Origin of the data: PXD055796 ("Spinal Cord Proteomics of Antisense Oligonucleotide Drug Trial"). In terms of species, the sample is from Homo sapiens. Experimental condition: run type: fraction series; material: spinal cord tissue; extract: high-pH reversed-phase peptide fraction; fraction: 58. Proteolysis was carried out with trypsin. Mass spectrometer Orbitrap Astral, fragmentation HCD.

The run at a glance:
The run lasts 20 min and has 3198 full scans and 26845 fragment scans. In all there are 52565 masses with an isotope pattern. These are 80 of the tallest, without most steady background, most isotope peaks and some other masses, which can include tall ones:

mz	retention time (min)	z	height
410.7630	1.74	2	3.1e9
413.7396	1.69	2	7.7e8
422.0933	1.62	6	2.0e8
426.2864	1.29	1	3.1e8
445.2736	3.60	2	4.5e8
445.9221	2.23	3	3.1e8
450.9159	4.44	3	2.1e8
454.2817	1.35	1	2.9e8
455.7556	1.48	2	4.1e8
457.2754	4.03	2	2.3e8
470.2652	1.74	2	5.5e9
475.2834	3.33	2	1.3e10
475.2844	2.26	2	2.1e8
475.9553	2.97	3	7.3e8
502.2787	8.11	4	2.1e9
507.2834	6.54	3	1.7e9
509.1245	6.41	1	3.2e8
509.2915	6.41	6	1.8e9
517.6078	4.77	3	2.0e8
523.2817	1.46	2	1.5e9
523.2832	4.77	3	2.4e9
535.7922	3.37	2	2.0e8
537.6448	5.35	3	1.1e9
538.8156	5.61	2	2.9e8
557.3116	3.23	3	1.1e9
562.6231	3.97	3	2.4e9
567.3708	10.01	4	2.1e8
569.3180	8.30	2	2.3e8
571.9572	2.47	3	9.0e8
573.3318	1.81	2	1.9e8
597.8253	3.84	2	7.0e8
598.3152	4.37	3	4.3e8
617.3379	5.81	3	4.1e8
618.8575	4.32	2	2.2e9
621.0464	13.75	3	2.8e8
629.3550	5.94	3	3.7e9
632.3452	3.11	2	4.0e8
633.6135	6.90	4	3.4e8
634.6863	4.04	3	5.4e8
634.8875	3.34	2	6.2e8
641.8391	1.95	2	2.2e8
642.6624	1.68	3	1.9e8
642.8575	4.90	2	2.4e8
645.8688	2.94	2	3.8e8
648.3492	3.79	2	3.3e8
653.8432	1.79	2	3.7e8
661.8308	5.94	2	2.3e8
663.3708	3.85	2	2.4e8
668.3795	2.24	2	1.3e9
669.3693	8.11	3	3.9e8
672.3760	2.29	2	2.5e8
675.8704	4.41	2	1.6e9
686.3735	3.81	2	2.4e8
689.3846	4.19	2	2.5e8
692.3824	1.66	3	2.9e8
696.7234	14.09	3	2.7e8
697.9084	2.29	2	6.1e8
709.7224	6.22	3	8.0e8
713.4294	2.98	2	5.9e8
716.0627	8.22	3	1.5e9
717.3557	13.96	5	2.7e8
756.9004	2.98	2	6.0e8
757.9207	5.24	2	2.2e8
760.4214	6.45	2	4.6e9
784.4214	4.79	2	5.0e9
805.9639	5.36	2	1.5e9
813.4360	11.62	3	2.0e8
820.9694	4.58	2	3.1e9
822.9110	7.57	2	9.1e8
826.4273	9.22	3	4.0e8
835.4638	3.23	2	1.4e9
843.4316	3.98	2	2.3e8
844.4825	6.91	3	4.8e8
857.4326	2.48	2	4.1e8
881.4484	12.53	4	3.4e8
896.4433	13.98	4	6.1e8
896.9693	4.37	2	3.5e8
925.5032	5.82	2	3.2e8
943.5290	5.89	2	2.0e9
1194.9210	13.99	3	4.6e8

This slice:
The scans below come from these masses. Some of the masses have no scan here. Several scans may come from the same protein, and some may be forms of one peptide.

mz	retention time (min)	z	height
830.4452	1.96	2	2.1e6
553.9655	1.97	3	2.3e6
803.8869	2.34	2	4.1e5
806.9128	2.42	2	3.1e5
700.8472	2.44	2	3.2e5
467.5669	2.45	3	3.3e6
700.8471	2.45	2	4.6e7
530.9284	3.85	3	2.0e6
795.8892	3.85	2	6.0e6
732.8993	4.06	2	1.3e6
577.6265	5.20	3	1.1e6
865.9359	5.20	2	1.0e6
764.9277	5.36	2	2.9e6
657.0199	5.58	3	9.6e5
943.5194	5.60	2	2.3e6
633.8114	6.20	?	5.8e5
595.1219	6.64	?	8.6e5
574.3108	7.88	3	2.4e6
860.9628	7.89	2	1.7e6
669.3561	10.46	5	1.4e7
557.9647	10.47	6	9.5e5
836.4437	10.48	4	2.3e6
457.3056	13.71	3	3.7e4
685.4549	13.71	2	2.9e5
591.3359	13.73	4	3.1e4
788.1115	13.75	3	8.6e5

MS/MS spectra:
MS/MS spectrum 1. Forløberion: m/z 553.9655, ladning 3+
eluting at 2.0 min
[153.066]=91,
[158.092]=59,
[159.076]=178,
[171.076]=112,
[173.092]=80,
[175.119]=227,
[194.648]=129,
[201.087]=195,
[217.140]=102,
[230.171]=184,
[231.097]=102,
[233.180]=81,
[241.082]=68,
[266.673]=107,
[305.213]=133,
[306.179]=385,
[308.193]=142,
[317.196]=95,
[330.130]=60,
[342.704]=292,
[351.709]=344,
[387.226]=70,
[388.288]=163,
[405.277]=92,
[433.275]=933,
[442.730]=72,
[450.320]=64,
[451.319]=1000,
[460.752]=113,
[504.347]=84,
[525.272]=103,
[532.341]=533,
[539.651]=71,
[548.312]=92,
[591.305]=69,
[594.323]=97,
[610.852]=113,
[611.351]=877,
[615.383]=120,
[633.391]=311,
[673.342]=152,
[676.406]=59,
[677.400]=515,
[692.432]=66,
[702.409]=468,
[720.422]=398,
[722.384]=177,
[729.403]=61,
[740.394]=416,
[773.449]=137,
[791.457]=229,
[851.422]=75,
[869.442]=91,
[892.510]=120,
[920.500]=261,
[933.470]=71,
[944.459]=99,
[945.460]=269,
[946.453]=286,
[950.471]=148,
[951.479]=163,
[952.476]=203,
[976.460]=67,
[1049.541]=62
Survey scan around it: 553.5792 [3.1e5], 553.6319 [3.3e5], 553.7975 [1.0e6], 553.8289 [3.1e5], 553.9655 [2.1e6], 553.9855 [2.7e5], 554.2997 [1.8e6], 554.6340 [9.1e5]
Leading candidate: (+304.21)-QVTSAEEC(+57.02)K(+304.21) (prob. 0.99)
Protein: Transportin-3 (TNPO3, Q9Y5L0)
Peaks accounted for:
mz,ion
451.319,y1
611.351,y2
306.179,y2^2+
740.394,y3
869.442,y4
433.275,b1
532.341,b2
633.391,b3
720.422,b4
791.457,b5
920.500,b6
1049.541,b7
594.323,y2-NH3
722.384,y3-H2O
851.422,y4-H2O
615.383,b3-H2O
702.409,b4-H2O
773.449,b5-H2O
405.277,a1
504.347,a2
892.510,a6
159.076,internal SA
173.092,internal AE-CO
201.087,internal AE
330.130,internal AEE
305.213,whole tag

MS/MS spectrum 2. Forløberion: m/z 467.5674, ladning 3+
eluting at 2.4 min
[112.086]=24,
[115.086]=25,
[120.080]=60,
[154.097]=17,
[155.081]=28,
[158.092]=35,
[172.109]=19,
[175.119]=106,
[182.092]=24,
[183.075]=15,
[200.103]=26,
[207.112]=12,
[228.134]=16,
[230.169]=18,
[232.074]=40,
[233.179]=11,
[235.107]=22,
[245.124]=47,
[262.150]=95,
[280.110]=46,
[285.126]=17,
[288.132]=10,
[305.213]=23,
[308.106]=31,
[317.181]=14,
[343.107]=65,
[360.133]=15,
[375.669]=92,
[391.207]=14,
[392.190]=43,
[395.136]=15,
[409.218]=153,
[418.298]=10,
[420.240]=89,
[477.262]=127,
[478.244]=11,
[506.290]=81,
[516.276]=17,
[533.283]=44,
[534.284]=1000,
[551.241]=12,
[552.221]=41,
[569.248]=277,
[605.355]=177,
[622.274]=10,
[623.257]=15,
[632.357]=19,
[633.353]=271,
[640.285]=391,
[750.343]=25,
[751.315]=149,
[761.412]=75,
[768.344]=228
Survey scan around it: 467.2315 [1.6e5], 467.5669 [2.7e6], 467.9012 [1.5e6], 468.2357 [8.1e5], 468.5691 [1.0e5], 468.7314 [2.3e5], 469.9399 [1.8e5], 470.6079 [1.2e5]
Leading candidate: (+304.21)-DGGVQAC(+57.02)FSR (prob. 0.99)
Protein: Guanine nucleotide-binding protein G(i) subunit alpha-3 (GNAI3, P08754)
Peaks accounted for:
mz,ion
175.119,y1
262.150,y2
409.218,y3
569.248,y4
285.126,y4^2+
640.285,y5
768.344,y6
420.240,b1
477.262,b2
534.284,b3
633.353,b4
761.412,b5
158.092,y1-NH3
245.124,y2-NH3
391.207,y3-H2O
392.190,y3-NH3
551.241,y4-H2O
552.221,y4-NH3
622.274,y5-H2O
623.257,y5-NH3
751.315,y6-NH3
375.669,y6-H2O^2+
516.276,b3-H2O
506.290,a3
605.355,a4
172.109,internal QA-CO
200.103,internal QA
207.112,internal FS-CO
228.134,internal VQ
232.074,internal AC(+57.02)
235.107,internal FS
280.110,internal C(+57.02)F-CO
308.106,internal C(+57.02)F
360.133,internal QAC(+57.02)
395.136,internal C(+57.02)FS
112.086,immonium R-NH3
120.080,immonium F
305.213,whole tag

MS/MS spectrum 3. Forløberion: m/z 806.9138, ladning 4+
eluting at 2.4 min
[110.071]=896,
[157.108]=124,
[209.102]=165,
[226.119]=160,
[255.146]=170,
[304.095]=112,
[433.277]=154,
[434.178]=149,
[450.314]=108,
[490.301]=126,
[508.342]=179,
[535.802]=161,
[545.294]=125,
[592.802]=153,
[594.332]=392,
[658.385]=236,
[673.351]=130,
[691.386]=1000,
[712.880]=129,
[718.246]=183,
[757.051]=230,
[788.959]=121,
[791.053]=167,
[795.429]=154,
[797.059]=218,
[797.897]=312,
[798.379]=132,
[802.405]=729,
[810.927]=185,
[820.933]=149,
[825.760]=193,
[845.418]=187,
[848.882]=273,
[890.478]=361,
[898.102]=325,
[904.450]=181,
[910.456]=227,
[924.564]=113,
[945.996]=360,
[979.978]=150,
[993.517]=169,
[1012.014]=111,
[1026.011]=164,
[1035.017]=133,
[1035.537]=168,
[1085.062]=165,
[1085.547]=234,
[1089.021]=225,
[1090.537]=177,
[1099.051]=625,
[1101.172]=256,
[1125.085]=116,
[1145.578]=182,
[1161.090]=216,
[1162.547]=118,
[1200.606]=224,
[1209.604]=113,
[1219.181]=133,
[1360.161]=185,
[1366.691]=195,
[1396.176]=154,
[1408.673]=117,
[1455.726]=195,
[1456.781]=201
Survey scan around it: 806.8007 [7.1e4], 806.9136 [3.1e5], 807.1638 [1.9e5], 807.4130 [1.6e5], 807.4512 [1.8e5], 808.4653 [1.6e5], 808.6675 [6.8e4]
Leading candidate: (+304.21)-QGPAMDGTAAEPRPGAGSLQHAQPPPQPR at M+1 (prob. 0.90)
Protein: 3-phosphoinositide-dependent protein kinase 1 (PDPK1, O15530) (or a close relative)
Peaks accounted for:
mz,ion
594.332,y5
691.386,y6
890.478,y8
945.996,y18^2+
1396.176,y28^2+
433.277,b1
490.301,b2
658.385,b4
904.450,b6
1035.017,b19^2+
1099.051,b20^2+
802.405,b22^3+
157.108,y1-H2O
255.146,y2-NH3
810.927,y16-NH3^2+
1209.604,y24-NH3^2+
1026.011,b19-H2O^2+
1090.537,b20-NH3^2+
209.102,internal HA
226.119,internal QP
304.095,internal MDG
110.071,immonium H

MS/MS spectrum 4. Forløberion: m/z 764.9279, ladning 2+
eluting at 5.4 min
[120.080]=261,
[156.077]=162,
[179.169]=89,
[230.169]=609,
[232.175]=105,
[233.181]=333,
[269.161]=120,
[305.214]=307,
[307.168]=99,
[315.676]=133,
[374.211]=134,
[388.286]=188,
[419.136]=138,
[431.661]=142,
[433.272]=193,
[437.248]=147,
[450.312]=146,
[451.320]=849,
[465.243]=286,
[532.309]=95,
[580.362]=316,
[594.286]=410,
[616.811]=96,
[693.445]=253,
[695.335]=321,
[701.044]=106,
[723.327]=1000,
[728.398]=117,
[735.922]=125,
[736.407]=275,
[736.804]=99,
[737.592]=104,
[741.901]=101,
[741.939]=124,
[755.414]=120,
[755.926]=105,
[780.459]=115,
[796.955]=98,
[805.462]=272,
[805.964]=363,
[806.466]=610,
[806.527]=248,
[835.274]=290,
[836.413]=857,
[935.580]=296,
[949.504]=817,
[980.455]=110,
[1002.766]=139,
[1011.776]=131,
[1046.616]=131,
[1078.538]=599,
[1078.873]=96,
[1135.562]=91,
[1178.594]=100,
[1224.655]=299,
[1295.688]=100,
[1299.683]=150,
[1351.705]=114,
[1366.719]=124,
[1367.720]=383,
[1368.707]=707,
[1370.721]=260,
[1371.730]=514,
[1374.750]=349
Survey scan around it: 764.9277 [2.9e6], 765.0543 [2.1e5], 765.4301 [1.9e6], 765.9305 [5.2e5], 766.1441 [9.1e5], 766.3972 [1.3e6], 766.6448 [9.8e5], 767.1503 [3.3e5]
Leading candidate: (+304.21)-C(+57.02)EELLEK(+304.21) (prob. 0.50) / (+304.21)-C(+57.02)EELIEK(+304.21) (prob. 0.50)
The I/L forms fit the peaks equally well.
Protein: Core histone macro-H2A.1 (MACROH2A1, O75367) (or a close relative)
Peaks accounted for under the best match:
mz,ion
451.320,y1
580.362,y2
693.445,y3
806.527,y4
935.580,y5
465.243,b1
594.286,b2
723.327,b3
836.413,b4
949.504,b5
1078.538,b6
437.248,a1
695.335,a3
755.926,precursor-H2O^2+
305.214,whole tag

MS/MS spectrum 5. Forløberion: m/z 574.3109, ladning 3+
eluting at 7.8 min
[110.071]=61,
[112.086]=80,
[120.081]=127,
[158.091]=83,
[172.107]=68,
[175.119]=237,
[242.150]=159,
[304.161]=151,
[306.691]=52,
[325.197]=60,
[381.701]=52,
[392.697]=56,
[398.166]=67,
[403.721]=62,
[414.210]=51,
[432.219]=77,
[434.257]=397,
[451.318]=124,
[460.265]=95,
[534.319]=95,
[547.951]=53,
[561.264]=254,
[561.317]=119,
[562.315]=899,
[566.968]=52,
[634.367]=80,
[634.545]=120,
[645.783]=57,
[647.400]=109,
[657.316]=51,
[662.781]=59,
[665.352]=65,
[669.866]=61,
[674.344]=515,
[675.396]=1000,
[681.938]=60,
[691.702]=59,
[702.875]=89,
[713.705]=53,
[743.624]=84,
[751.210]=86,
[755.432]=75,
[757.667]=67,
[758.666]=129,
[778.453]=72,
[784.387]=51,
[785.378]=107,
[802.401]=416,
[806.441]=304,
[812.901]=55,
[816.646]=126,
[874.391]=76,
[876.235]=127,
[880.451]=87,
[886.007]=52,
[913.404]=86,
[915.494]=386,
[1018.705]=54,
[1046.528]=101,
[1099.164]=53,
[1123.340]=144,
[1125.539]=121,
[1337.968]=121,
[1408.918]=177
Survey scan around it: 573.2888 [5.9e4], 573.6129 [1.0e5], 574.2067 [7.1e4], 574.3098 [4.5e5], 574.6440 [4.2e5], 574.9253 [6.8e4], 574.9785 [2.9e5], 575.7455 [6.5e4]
Leading candidate: (+304.21)-EQIMLQIEQER (prob. 0.99)
Protein: MAP7 domain-containing protein 2 (MAP7D2, Q96T17)
Peaks accounted for:
mz,ion
175.119,y1
304.161,y2
432.219,y3
561.264,y4
674.344,y5
802.401,y6
915.494,y7
1046.528,y8
434.257,b1
562.315,b2
675.396,b3
806.441,b4
158.091,y1-NH3
414.210,y3-H2O
657.316,y5-NH3
784.387,y6-H2O
785.378,y6-NH3
392.697,y6-H2O^2+
534.319,a2
647.400,a3
242.150,internal QI
112.086,immonium R-NH3

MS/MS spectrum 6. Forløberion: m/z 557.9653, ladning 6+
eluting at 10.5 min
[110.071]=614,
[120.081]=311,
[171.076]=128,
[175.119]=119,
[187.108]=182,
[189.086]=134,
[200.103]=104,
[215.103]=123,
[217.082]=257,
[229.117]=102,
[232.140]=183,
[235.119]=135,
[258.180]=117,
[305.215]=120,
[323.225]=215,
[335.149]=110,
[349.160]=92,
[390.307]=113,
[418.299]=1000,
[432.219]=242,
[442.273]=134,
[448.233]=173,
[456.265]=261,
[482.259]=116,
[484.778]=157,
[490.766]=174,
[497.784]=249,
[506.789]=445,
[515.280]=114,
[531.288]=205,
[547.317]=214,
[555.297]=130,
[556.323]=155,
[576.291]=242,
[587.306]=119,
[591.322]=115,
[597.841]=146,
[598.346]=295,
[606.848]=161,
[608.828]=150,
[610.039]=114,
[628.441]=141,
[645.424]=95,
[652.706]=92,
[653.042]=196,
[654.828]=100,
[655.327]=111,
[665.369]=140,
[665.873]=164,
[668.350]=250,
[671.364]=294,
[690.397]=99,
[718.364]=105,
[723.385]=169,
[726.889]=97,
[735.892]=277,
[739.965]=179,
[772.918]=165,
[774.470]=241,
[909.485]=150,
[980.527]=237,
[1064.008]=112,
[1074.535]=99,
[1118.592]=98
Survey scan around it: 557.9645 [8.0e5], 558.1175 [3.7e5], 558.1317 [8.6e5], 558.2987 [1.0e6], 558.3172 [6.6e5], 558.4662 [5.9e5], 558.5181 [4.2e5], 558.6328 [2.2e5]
Leading candidate: (+304.21)-LQVEHTVTEEITDVDLVHAQIHVAEGR (prob. 0.99)
Protein: Pyruvate carboxylase, mitochondrial (PC, P11498)
Peaks accounted for:
mz,ion
175.119,y1
232.140,y2
432.219,y4
531.288,y5
668.350,y6
909.485,y8
980.527,y9
490.766,y9^2+
608.828,y11^2+
665.369,y12^2+
482.259,y13^3+
515.280,y14^3+
587.306,y16^3+
418.299,b1
645.424,b3
774.470,b4
456.265,b5^2+
506.789,b6^2+
556.323,b7^2+
606.848,b8^2+
671.364,b9^2+
735.892,b10^2+
497.784,b6-H2O^2+
547.317,b7-H2O^2+
597.841,b8-H2O^2+
726.889,b10-H2O^2+
390.307,a1
187.108,internal DV-CO
189.086,internal TD-CO
200.103,internal AQ
215.103,internal DV
217.082,internal TD
229.117,internal VE
110.071,immonium H
305.215,whole tag
665.873,y12^2+ isotope

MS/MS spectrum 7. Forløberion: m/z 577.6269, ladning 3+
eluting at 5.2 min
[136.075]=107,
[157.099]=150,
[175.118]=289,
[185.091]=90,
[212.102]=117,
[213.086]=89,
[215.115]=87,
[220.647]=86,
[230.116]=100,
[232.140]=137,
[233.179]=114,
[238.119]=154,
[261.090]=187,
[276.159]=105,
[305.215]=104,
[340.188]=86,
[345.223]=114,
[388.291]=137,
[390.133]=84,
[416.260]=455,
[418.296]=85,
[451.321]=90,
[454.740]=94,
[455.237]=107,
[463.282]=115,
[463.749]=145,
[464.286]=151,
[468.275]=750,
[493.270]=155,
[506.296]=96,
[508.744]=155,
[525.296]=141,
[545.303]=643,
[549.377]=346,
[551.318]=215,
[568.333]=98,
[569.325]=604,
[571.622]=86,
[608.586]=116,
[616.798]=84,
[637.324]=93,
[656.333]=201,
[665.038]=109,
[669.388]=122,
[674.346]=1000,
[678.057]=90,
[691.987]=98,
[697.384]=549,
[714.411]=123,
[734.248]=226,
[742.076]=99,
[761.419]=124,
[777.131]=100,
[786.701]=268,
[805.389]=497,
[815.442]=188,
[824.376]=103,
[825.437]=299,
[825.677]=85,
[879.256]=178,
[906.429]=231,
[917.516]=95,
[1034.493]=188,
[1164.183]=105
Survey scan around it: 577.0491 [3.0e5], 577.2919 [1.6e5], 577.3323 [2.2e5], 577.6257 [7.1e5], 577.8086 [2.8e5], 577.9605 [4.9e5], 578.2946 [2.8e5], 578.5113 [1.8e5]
Leading candidate: (+304.21)-YTQQTMEEALGR (prob. 0.99)
Protein: von Willebrand factor A domain-containing protein 5A (VWA5A, O00534)
Peaks accounted for:
mz,ion
175.118,y1
232.140,y2
345.223,y3
416.260,y4
545.303,y5
674.346,y6
805.389,y7
906.429,y8
1034.493,y9
468.275,b1
569.325,b2
697.384,b3
825.437,b4
215.115,y2-NH3
656.333,y6-H2O
508.744,y9-H2O^2+
551.318,b2-H2O
669.388,a3
571.622,precursor-H2O^3+
261.090,internal ME
390.133,internal MEE
136.075,immonium Y
305.215,whole tag

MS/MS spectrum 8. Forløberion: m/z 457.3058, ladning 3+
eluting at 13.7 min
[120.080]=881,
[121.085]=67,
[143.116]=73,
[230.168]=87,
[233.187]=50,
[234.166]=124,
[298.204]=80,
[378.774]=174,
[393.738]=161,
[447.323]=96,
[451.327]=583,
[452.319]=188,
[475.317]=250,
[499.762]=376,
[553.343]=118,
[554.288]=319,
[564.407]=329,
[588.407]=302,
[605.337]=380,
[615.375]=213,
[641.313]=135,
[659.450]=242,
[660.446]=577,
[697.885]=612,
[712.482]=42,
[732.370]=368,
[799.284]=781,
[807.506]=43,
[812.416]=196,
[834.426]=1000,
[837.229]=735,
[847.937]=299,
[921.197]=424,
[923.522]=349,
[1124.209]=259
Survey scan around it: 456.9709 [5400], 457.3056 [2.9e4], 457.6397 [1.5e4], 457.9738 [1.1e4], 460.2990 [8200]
Leading candidate: (+304.21)-GLLAFLK(+304.21) (prob. 0.95)
Protein: 1-acyl-sn-glycerol-3-phosphate acyltransferase gamma (AGPAT3, Q9NRZ7)
Peaks accounted for:
mz,ion
451.327,y1
564.407,y2
475.317,b2
588.407,b3
659.450,b4
447.323,a2
120.080,immonium F
121.085,immonium F isotope

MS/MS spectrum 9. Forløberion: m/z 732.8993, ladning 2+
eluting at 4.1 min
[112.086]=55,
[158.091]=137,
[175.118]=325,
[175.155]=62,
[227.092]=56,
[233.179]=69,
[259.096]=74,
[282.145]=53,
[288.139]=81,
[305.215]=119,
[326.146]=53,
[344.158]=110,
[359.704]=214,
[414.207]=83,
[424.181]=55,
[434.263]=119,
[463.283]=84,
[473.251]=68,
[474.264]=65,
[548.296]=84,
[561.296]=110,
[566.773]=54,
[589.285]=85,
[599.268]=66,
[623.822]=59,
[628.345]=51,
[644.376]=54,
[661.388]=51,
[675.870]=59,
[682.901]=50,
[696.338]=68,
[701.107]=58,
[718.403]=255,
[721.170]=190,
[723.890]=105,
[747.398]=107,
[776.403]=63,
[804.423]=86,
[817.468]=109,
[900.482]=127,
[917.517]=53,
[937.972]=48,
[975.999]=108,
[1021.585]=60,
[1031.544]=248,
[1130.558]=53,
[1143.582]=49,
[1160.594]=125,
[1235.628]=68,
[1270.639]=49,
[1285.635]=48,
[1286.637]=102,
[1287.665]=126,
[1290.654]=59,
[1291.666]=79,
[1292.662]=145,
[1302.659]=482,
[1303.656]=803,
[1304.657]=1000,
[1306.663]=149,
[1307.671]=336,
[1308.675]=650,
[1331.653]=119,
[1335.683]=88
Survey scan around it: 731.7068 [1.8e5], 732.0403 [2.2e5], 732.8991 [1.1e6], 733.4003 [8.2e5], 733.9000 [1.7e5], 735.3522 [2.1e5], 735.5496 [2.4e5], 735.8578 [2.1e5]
Leading candidate: (+304.21)-ENLGVSSLGER (prob. 0.99)
Protein: Deoxynucleoside triphosphate triphosphohydrolase SAMHD1 (SAMHD1, Q9Y3Z3)
Peaks accounted for:
mz,ion
175.118,y1
474.264,y4
561.296,y5
747.398,y7
804.423,y8
917.517,y9
1031.544,y10
434.263,b1
548.296,b2
661.388,b3
718.403,b4
817.468,b5
158.091,y1-NH3
344.158,y3-NH3
900.482,y9-NH3
723.890,precursor-H2O^2+
112.086,immonium R-NH3
305.215,whole tag

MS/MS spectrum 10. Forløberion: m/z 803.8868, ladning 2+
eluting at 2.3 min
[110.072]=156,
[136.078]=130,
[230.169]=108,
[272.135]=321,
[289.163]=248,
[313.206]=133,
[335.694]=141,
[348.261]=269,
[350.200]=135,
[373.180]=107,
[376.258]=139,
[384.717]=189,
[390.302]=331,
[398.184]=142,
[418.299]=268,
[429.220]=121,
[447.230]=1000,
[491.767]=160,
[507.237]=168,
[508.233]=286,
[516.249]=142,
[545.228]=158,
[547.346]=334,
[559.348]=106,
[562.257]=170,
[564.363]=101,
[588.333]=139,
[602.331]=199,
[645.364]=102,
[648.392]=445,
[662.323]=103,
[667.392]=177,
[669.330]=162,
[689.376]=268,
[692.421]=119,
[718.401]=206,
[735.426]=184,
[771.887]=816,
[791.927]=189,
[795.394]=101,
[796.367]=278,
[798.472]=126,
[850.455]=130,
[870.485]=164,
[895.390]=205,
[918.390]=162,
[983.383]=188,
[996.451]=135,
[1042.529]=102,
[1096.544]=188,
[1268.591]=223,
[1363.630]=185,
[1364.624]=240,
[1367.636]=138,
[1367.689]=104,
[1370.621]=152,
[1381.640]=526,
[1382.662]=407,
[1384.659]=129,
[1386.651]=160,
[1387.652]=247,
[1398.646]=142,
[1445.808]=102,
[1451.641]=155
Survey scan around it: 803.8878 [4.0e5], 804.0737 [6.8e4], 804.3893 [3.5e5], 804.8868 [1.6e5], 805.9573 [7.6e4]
Leading candidate: (+304.21)-IETSYM(+15.99)DGTNR (prob. 0.99)
Protein: Nidogen-1 (NID1, P14543)
Peaks accounted for:
mz,ion
289.163,y2
447.230,y4
562.257,y5
418.299,b1
547.346,b2
648.392,b3
735.426,b4
272.135,y2-NH3
373.180,y3-NH3
429.220,y4-H2O
545.228,y5-NH3
895.390,y8-CH4SO
390.302,a1
771.887,precursor-CH4SO^2+
136.078,immonium Y

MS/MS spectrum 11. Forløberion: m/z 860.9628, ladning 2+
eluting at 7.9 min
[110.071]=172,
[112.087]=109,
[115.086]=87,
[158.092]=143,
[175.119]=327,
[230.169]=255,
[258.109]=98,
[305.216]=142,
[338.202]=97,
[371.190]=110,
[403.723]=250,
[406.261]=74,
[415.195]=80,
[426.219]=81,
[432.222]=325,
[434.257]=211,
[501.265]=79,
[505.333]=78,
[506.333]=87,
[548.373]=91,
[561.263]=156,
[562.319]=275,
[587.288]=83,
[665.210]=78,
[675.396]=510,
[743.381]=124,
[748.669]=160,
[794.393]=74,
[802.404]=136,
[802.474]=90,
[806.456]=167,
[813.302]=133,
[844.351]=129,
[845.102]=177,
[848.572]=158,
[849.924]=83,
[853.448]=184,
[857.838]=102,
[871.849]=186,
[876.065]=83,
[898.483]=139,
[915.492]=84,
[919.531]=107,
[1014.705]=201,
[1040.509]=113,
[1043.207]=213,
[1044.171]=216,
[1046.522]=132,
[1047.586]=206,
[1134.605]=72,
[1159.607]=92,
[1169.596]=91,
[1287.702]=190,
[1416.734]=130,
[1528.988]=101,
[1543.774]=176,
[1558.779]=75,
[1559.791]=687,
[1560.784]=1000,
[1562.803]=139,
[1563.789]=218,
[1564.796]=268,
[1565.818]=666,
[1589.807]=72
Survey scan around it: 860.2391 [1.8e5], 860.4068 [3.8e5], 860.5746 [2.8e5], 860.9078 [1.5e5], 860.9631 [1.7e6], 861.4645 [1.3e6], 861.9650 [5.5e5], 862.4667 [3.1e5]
Same neutral mass as scan 5, at another charge and at about the same time. Shared peaks include scan 5's b3, b4, y1, y3, y4, y6, y7 and y8.
Leading candidate: (+304.21)-EQIMLQIEQER (prob. 0.99)
Protein: MAP7 domain-containing protein 2 (MAP7D2, Q96T17)
Peaks accounted for:
mz,ion
175.119,y1
432.222,y3
561.263,y4
802.404,y6
915.492,y7
1046.522,y8
1159.607,y9
434.257,b1
562.319,b2
675.396,b3
806.456,b4
919.531,b5
1047.586,b6
158.092,y1-NH3
415.195,y3-NH3
406.261,a1
371.190,internal QIE
112.087,immonium R-NH3
305.216,whole tag

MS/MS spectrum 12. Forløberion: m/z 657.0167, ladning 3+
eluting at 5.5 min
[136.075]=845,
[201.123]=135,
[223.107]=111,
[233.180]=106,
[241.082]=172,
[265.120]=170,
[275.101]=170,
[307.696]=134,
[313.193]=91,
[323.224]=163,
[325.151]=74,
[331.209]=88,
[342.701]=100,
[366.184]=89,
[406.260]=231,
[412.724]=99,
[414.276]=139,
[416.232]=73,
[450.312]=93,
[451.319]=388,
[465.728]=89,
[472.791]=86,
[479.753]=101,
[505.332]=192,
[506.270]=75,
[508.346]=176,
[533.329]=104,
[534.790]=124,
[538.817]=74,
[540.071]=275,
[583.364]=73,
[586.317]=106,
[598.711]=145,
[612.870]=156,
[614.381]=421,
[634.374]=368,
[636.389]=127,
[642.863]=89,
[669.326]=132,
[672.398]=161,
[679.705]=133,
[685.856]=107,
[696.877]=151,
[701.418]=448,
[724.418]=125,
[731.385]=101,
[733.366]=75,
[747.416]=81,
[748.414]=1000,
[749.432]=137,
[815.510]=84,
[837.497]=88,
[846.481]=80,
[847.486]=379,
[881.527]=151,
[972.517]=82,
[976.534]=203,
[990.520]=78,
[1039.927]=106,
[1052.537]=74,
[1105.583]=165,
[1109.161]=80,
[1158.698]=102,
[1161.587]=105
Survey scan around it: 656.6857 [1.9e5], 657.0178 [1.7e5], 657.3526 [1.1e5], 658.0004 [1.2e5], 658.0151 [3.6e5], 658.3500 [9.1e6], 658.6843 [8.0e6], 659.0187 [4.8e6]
Leading candidate: (+304.21)-TVENVEEYSYK(+304.21) (prob. 0.99)
Protein: Mitogen-activated protein kinase kinase kinase 4 (MAP3K4, Q9Y6R4)
Peaks accounted for:
mz,ion
451.319,y1
614.381,y2
307.696,y2^2+
701.418,y3
406.260,b1
505.332,b2
634.374,b3
748.414,b4
847.486,b5
976.534,b6
1105.583,b7
342.701,y3-NH3^2+
846.481,y4-H2O
731.385,b4-NH3
136.075,immonium Y

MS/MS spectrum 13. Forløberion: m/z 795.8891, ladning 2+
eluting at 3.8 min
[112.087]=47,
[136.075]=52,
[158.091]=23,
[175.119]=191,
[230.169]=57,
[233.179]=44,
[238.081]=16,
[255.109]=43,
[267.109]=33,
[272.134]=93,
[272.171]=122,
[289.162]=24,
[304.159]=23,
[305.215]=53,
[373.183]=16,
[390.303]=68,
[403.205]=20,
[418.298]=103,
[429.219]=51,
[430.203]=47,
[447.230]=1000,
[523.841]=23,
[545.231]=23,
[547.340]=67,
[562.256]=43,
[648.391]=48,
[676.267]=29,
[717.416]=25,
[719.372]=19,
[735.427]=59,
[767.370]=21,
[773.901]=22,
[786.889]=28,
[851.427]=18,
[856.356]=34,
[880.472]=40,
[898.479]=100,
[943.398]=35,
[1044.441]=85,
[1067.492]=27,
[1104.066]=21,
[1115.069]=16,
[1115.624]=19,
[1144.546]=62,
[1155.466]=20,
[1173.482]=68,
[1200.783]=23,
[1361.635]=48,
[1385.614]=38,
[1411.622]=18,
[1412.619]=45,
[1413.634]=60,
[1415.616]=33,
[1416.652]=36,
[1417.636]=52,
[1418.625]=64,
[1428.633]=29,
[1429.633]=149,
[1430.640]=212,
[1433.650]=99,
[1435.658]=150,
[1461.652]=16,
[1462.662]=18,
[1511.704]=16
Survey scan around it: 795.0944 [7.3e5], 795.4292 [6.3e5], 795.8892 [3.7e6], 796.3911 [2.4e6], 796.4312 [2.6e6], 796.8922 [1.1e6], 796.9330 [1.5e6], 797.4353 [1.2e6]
Relative to scan 10, this peptide measures about 16.00 Da lighter. Recurring here: that scan's b1, b2, b3, b4, y2, y4 and y5.
Leading candidate: (+304.21)-IETSYMDGTNR (prob. 0.99)
Protein: Nidogen-1 (NID1, P14543)
Peaks accounted for:
mz,ion
175.119,y1
289.162,y2
447.230,y4
562.256,y5
856.356,y7
943.398,y8
1044.441,y9
1173.482,y10
418.298,b1
547.340,b2
648.391,b3
735.427,b4
898.479,b5
1144.546,b7
1416.652,b10
158.091,y1-NH3
272.134,y2-NH3
373.183,y3-NH3
429.219,y4-H2O
430.203,y4-NH3
545.231,y5-NH3
676.267,y6-NH3
1155.466,y10-H2O
717.416,b4-H2O
880.472,b5-H2O
390.303,a1
786.889,precursor-H2O^2+
112.087,immonium R-NH3
136.075,immonium Y
305.215,whole tag

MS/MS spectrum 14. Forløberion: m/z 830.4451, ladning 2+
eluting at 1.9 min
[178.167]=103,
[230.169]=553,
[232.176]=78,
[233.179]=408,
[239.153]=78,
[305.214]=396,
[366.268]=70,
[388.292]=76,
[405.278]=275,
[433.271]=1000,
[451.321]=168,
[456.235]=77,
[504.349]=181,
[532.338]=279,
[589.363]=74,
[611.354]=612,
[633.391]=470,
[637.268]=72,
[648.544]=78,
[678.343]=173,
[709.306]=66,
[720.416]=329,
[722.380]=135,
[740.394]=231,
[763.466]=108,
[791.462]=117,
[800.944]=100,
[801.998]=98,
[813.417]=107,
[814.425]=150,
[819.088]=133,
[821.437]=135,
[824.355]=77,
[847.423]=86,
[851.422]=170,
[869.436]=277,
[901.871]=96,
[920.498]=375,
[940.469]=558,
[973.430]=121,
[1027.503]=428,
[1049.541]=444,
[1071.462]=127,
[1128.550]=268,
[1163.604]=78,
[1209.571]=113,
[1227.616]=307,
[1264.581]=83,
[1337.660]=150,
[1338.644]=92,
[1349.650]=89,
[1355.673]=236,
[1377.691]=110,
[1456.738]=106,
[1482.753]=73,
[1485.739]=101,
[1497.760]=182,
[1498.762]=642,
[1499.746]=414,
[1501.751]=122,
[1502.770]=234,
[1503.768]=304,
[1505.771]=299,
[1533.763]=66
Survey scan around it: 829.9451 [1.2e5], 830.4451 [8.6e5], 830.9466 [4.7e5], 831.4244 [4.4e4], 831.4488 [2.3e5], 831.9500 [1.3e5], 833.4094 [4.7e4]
The same neutral mass as scan 1, at another charge and at about the same time. Recurring here: scan 1's b4, b5, b6, b7, y1, y2, y3 and y4.
Leading candidate: (+304.21)-QVTSAEEC(+57.02)K(+304.21) (prob. 0.99)
Protein: Transportin-3 (TNPO3, Q9Y5L0)
Peaks accounted for:
mz,ion
451.321,y1
611.354,y2
740.394,y3
869.436,y4
940.469,y5
1027.503,y6
1128.550,y7
1227.616,y8
433.271,b1
532.338,b2
633.391,b3
720.416,b4
791.462,b5
920.498,b6
1049.541,b7
1209.571,b8
722.380,y3-H2O
851.422,y4-H2O
405.278,a1
504.349,a2
763.466,a5
821.437,precursor-H2O^2+
305.214,whole tag

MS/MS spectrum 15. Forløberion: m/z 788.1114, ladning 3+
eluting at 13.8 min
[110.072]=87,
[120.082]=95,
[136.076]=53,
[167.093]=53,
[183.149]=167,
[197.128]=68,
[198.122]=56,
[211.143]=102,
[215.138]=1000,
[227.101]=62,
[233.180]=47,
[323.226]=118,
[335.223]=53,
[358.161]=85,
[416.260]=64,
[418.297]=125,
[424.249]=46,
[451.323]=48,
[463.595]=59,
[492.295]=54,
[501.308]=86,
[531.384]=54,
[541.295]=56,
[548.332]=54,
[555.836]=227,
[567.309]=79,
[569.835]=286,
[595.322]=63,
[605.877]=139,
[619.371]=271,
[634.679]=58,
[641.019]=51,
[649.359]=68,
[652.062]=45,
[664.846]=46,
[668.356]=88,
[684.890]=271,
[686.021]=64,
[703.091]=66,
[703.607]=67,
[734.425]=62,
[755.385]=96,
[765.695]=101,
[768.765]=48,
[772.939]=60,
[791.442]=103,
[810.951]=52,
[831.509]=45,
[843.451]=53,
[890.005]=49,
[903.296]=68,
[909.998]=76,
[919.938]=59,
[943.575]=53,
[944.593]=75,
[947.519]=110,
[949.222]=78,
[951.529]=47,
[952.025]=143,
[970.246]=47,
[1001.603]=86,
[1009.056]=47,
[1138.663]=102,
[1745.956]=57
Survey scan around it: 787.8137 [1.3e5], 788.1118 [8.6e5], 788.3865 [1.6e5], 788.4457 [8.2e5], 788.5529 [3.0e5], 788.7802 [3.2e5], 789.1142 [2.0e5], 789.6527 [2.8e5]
Leading candidate: (+304.21)-LLHYLGHVMVNGPTTPIPV (prob. 0.99)
Protein: Pyruvate carboxylase, mitochondrial (PC, P11498)
Peaks accounted for:
mz,ion
215.138,y2
418.297,b1
531.384,b2
831.509,b4
416.260,b4^2+
944.593,b5
1001.603,b6
501.308,b6^2+
1138.663,b7
569.835,b7^2+
619.371,b8^2+
684.890,b9^2+
734.425,b10^2+
791.442,b11^2+
197.128,y2-H2O
492.295,b6-H2O^2+
810.951,b12-H2O^2+
909.998,b14-H2O^2+
1009.056,b16-H2O^2+
183.149,internal PI-CO
211.143,internal PI
110.072,immonium H
136.076,immonium Y

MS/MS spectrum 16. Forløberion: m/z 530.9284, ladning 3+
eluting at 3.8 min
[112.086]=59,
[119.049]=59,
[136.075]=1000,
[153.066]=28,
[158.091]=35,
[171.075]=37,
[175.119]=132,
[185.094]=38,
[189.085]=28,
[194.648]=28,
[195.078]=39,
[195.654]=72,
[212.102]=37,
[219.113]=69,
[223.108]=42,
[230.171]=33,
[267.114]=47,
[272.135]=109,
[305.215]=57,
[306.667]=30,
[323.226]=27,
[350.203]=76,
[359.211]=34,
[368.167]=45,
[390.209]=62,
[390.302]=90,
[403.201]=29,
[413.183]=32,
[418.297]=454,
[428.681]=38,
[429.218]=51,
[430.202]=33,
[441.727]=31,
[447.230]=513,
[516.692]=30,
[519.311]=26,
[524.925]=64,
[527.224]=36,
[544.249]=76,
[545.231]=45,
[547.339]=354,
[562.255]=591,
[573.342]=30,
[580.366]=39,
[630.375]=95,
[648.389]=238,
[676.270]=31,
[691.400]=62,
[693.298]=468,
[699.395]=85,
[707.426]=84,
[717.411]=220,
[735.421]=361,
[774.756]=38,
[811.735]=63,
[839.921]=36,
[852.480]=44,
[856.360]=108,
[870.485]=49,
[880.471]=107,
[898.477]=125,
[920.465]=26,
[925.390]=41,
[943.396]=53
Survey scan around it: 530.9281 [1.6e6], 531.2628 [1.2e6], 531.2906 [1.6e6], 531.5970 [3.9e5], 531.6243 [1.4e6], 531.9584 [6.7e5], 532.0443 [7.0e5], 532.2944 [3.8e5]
Same neutral mass as scan 13, in a different charge state and at about the same time. The peaks in common include that scan's b3, b4, b5, y1, y4, y5, y7 and y8.
Leading candidate: (+304.21)-IETSYMDGTNR (prob. 0.99)
Protein: Nidogen-1 (NID1, P14543)
Peaks accounted for:
mz,ion
175.119,y1
390.209,y3
447.230,y4
562.255,y5
693.298,y6
856.360,y7
428.681,y7^2+
943.396,y8
418.297,b1
547.339,b2
648.389,b3
735.421,b4
898.477,b5
158.091,y1-NH3
272.135,y2-NH3
429.218,y4-H2O
430.202,y4-NH3
544.249,y5-H2O
545.231,y5-NH3
676.270,y6-NH3
925.390,y8-H2O
630.375,b3-H2O
717.411,b4-H2O
880.471,b5-H2O
390.302,a1
707.426,a4
870.485,a5
524.925,precursor-H2O^3+
171.075,internal TS-H2O
189.085,internal TS
112.086,immonium R-NH3
136.075,immonium Y
305.215,whole tag

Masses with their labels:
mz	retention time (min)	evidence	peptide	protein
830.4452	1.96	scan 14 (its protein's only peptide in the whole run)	(+304.21)-QVTSAEEC(+57.02)K(+304.21)	TNPO3 (rests on one peptide)
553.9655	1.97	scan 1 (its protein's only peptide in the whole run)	(+304.21)-QVTSAEEC(+57.02)K(+304.21)	TNPO3 (rests on one peptide)
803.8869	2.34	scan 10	(+304.21)-IETSYM(+15.99)DGTNR	NID1
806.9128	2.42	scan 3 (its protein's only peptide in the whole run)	(+304.21)-QGPAMDGTAAEPRPGAGSLQHAQPPPQPR at M+1	PDPK1 (or a close relative) (rests on one peptide)
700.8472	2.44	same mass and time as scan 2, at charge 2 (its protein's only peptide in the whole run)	(+304.21)-DGGVQAC(+57.02)FSR	GNAI3 (rests on one peptide)
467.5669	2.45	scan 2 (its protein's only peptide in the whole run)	(+304.21)-DGGVQAC(+57.02)FSR	GNAI3 (rests on one peptide)
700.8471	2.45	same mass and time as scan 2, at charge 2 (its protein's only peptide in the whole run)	(+304.21)-DGGVQAC(+57.02)FSR	GNAI3 (rests on one peptide)
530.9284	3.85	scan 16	(+304.21)-IETSYMDGTNR	NID1
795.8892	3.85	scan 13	(+304.21)-IETSYMDGTNR	NID1
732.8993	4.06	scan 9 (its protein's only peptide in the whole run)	(+304.21)-ENLGVSSLGER	SAMHD1 (rests on one peptide)
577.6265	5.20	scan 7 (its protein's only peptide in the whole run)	(+304.21)-YTQQTMEEALGR	VWA5A (rests on one peptide)
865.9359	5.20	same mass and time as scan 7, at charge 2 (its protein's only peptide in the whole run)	(+304.21)-YTQQTMEEALGR	VWA5A (rests on one peptide)
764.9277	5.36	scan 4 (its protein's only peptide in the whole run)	(+304.21)-C(+57.02)EELLEK(+304.21) (I or L uncertain)	MACROH2A1 (or a close relative) (rests on one peptide)
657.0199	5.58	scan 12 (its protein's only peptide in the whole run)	(+304.21)-TVENVEEYSYK(+304.21)	MAP3K4 (rests on one peptide)
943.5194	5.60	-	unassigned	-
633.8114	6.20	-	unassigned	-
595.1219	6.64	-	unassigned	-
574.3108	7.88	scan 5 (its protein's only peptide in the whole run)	(+304.21)-EQIMLQIEQER	MAP7D2 (rests on one peptide)
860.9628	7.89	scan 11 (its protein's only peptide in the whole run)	(+304.21)-EQIMLQIEQER	MAP7D2 (rests on one peptide)
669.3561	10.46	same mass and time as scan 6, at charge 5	(+304.21)-LQVEHTVTEEITDVDLVHAQIHVAEGR	PC
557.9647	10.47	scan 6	(+304.21)-LQVEHTVTEEITDVDLVHAQIHVAEGR	PC
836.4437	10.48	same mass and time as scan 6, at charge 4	(+304.21)-LQVEHTVTEEITDVDLVHAQIHVAEGR	PC
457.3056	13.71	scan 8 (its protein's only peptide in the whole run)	(+304.21)-GLLAFLK(+304.21)	AGPAT3 (rests on one peptide)
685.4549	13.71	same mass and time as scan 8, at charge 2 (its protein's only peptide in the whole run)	(+304.21)-GLLAFLK(+304.21)	AGPAT3 (rests on one peptide)
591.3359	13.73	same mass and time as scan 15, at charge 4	(+304.21)-LLHYLGHVMVNGPTTPIPV	PC
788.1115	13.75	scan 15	(+304.21)-LLHYLGHVMVNGPTTPIPV	PC

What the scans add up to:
- Scans 6 and 15: 2 peptides of Pyruvate carboxylase, mitochondrial (PC, P11498). These scans cover residues 329-355 and 500-518 of its 1178 residues.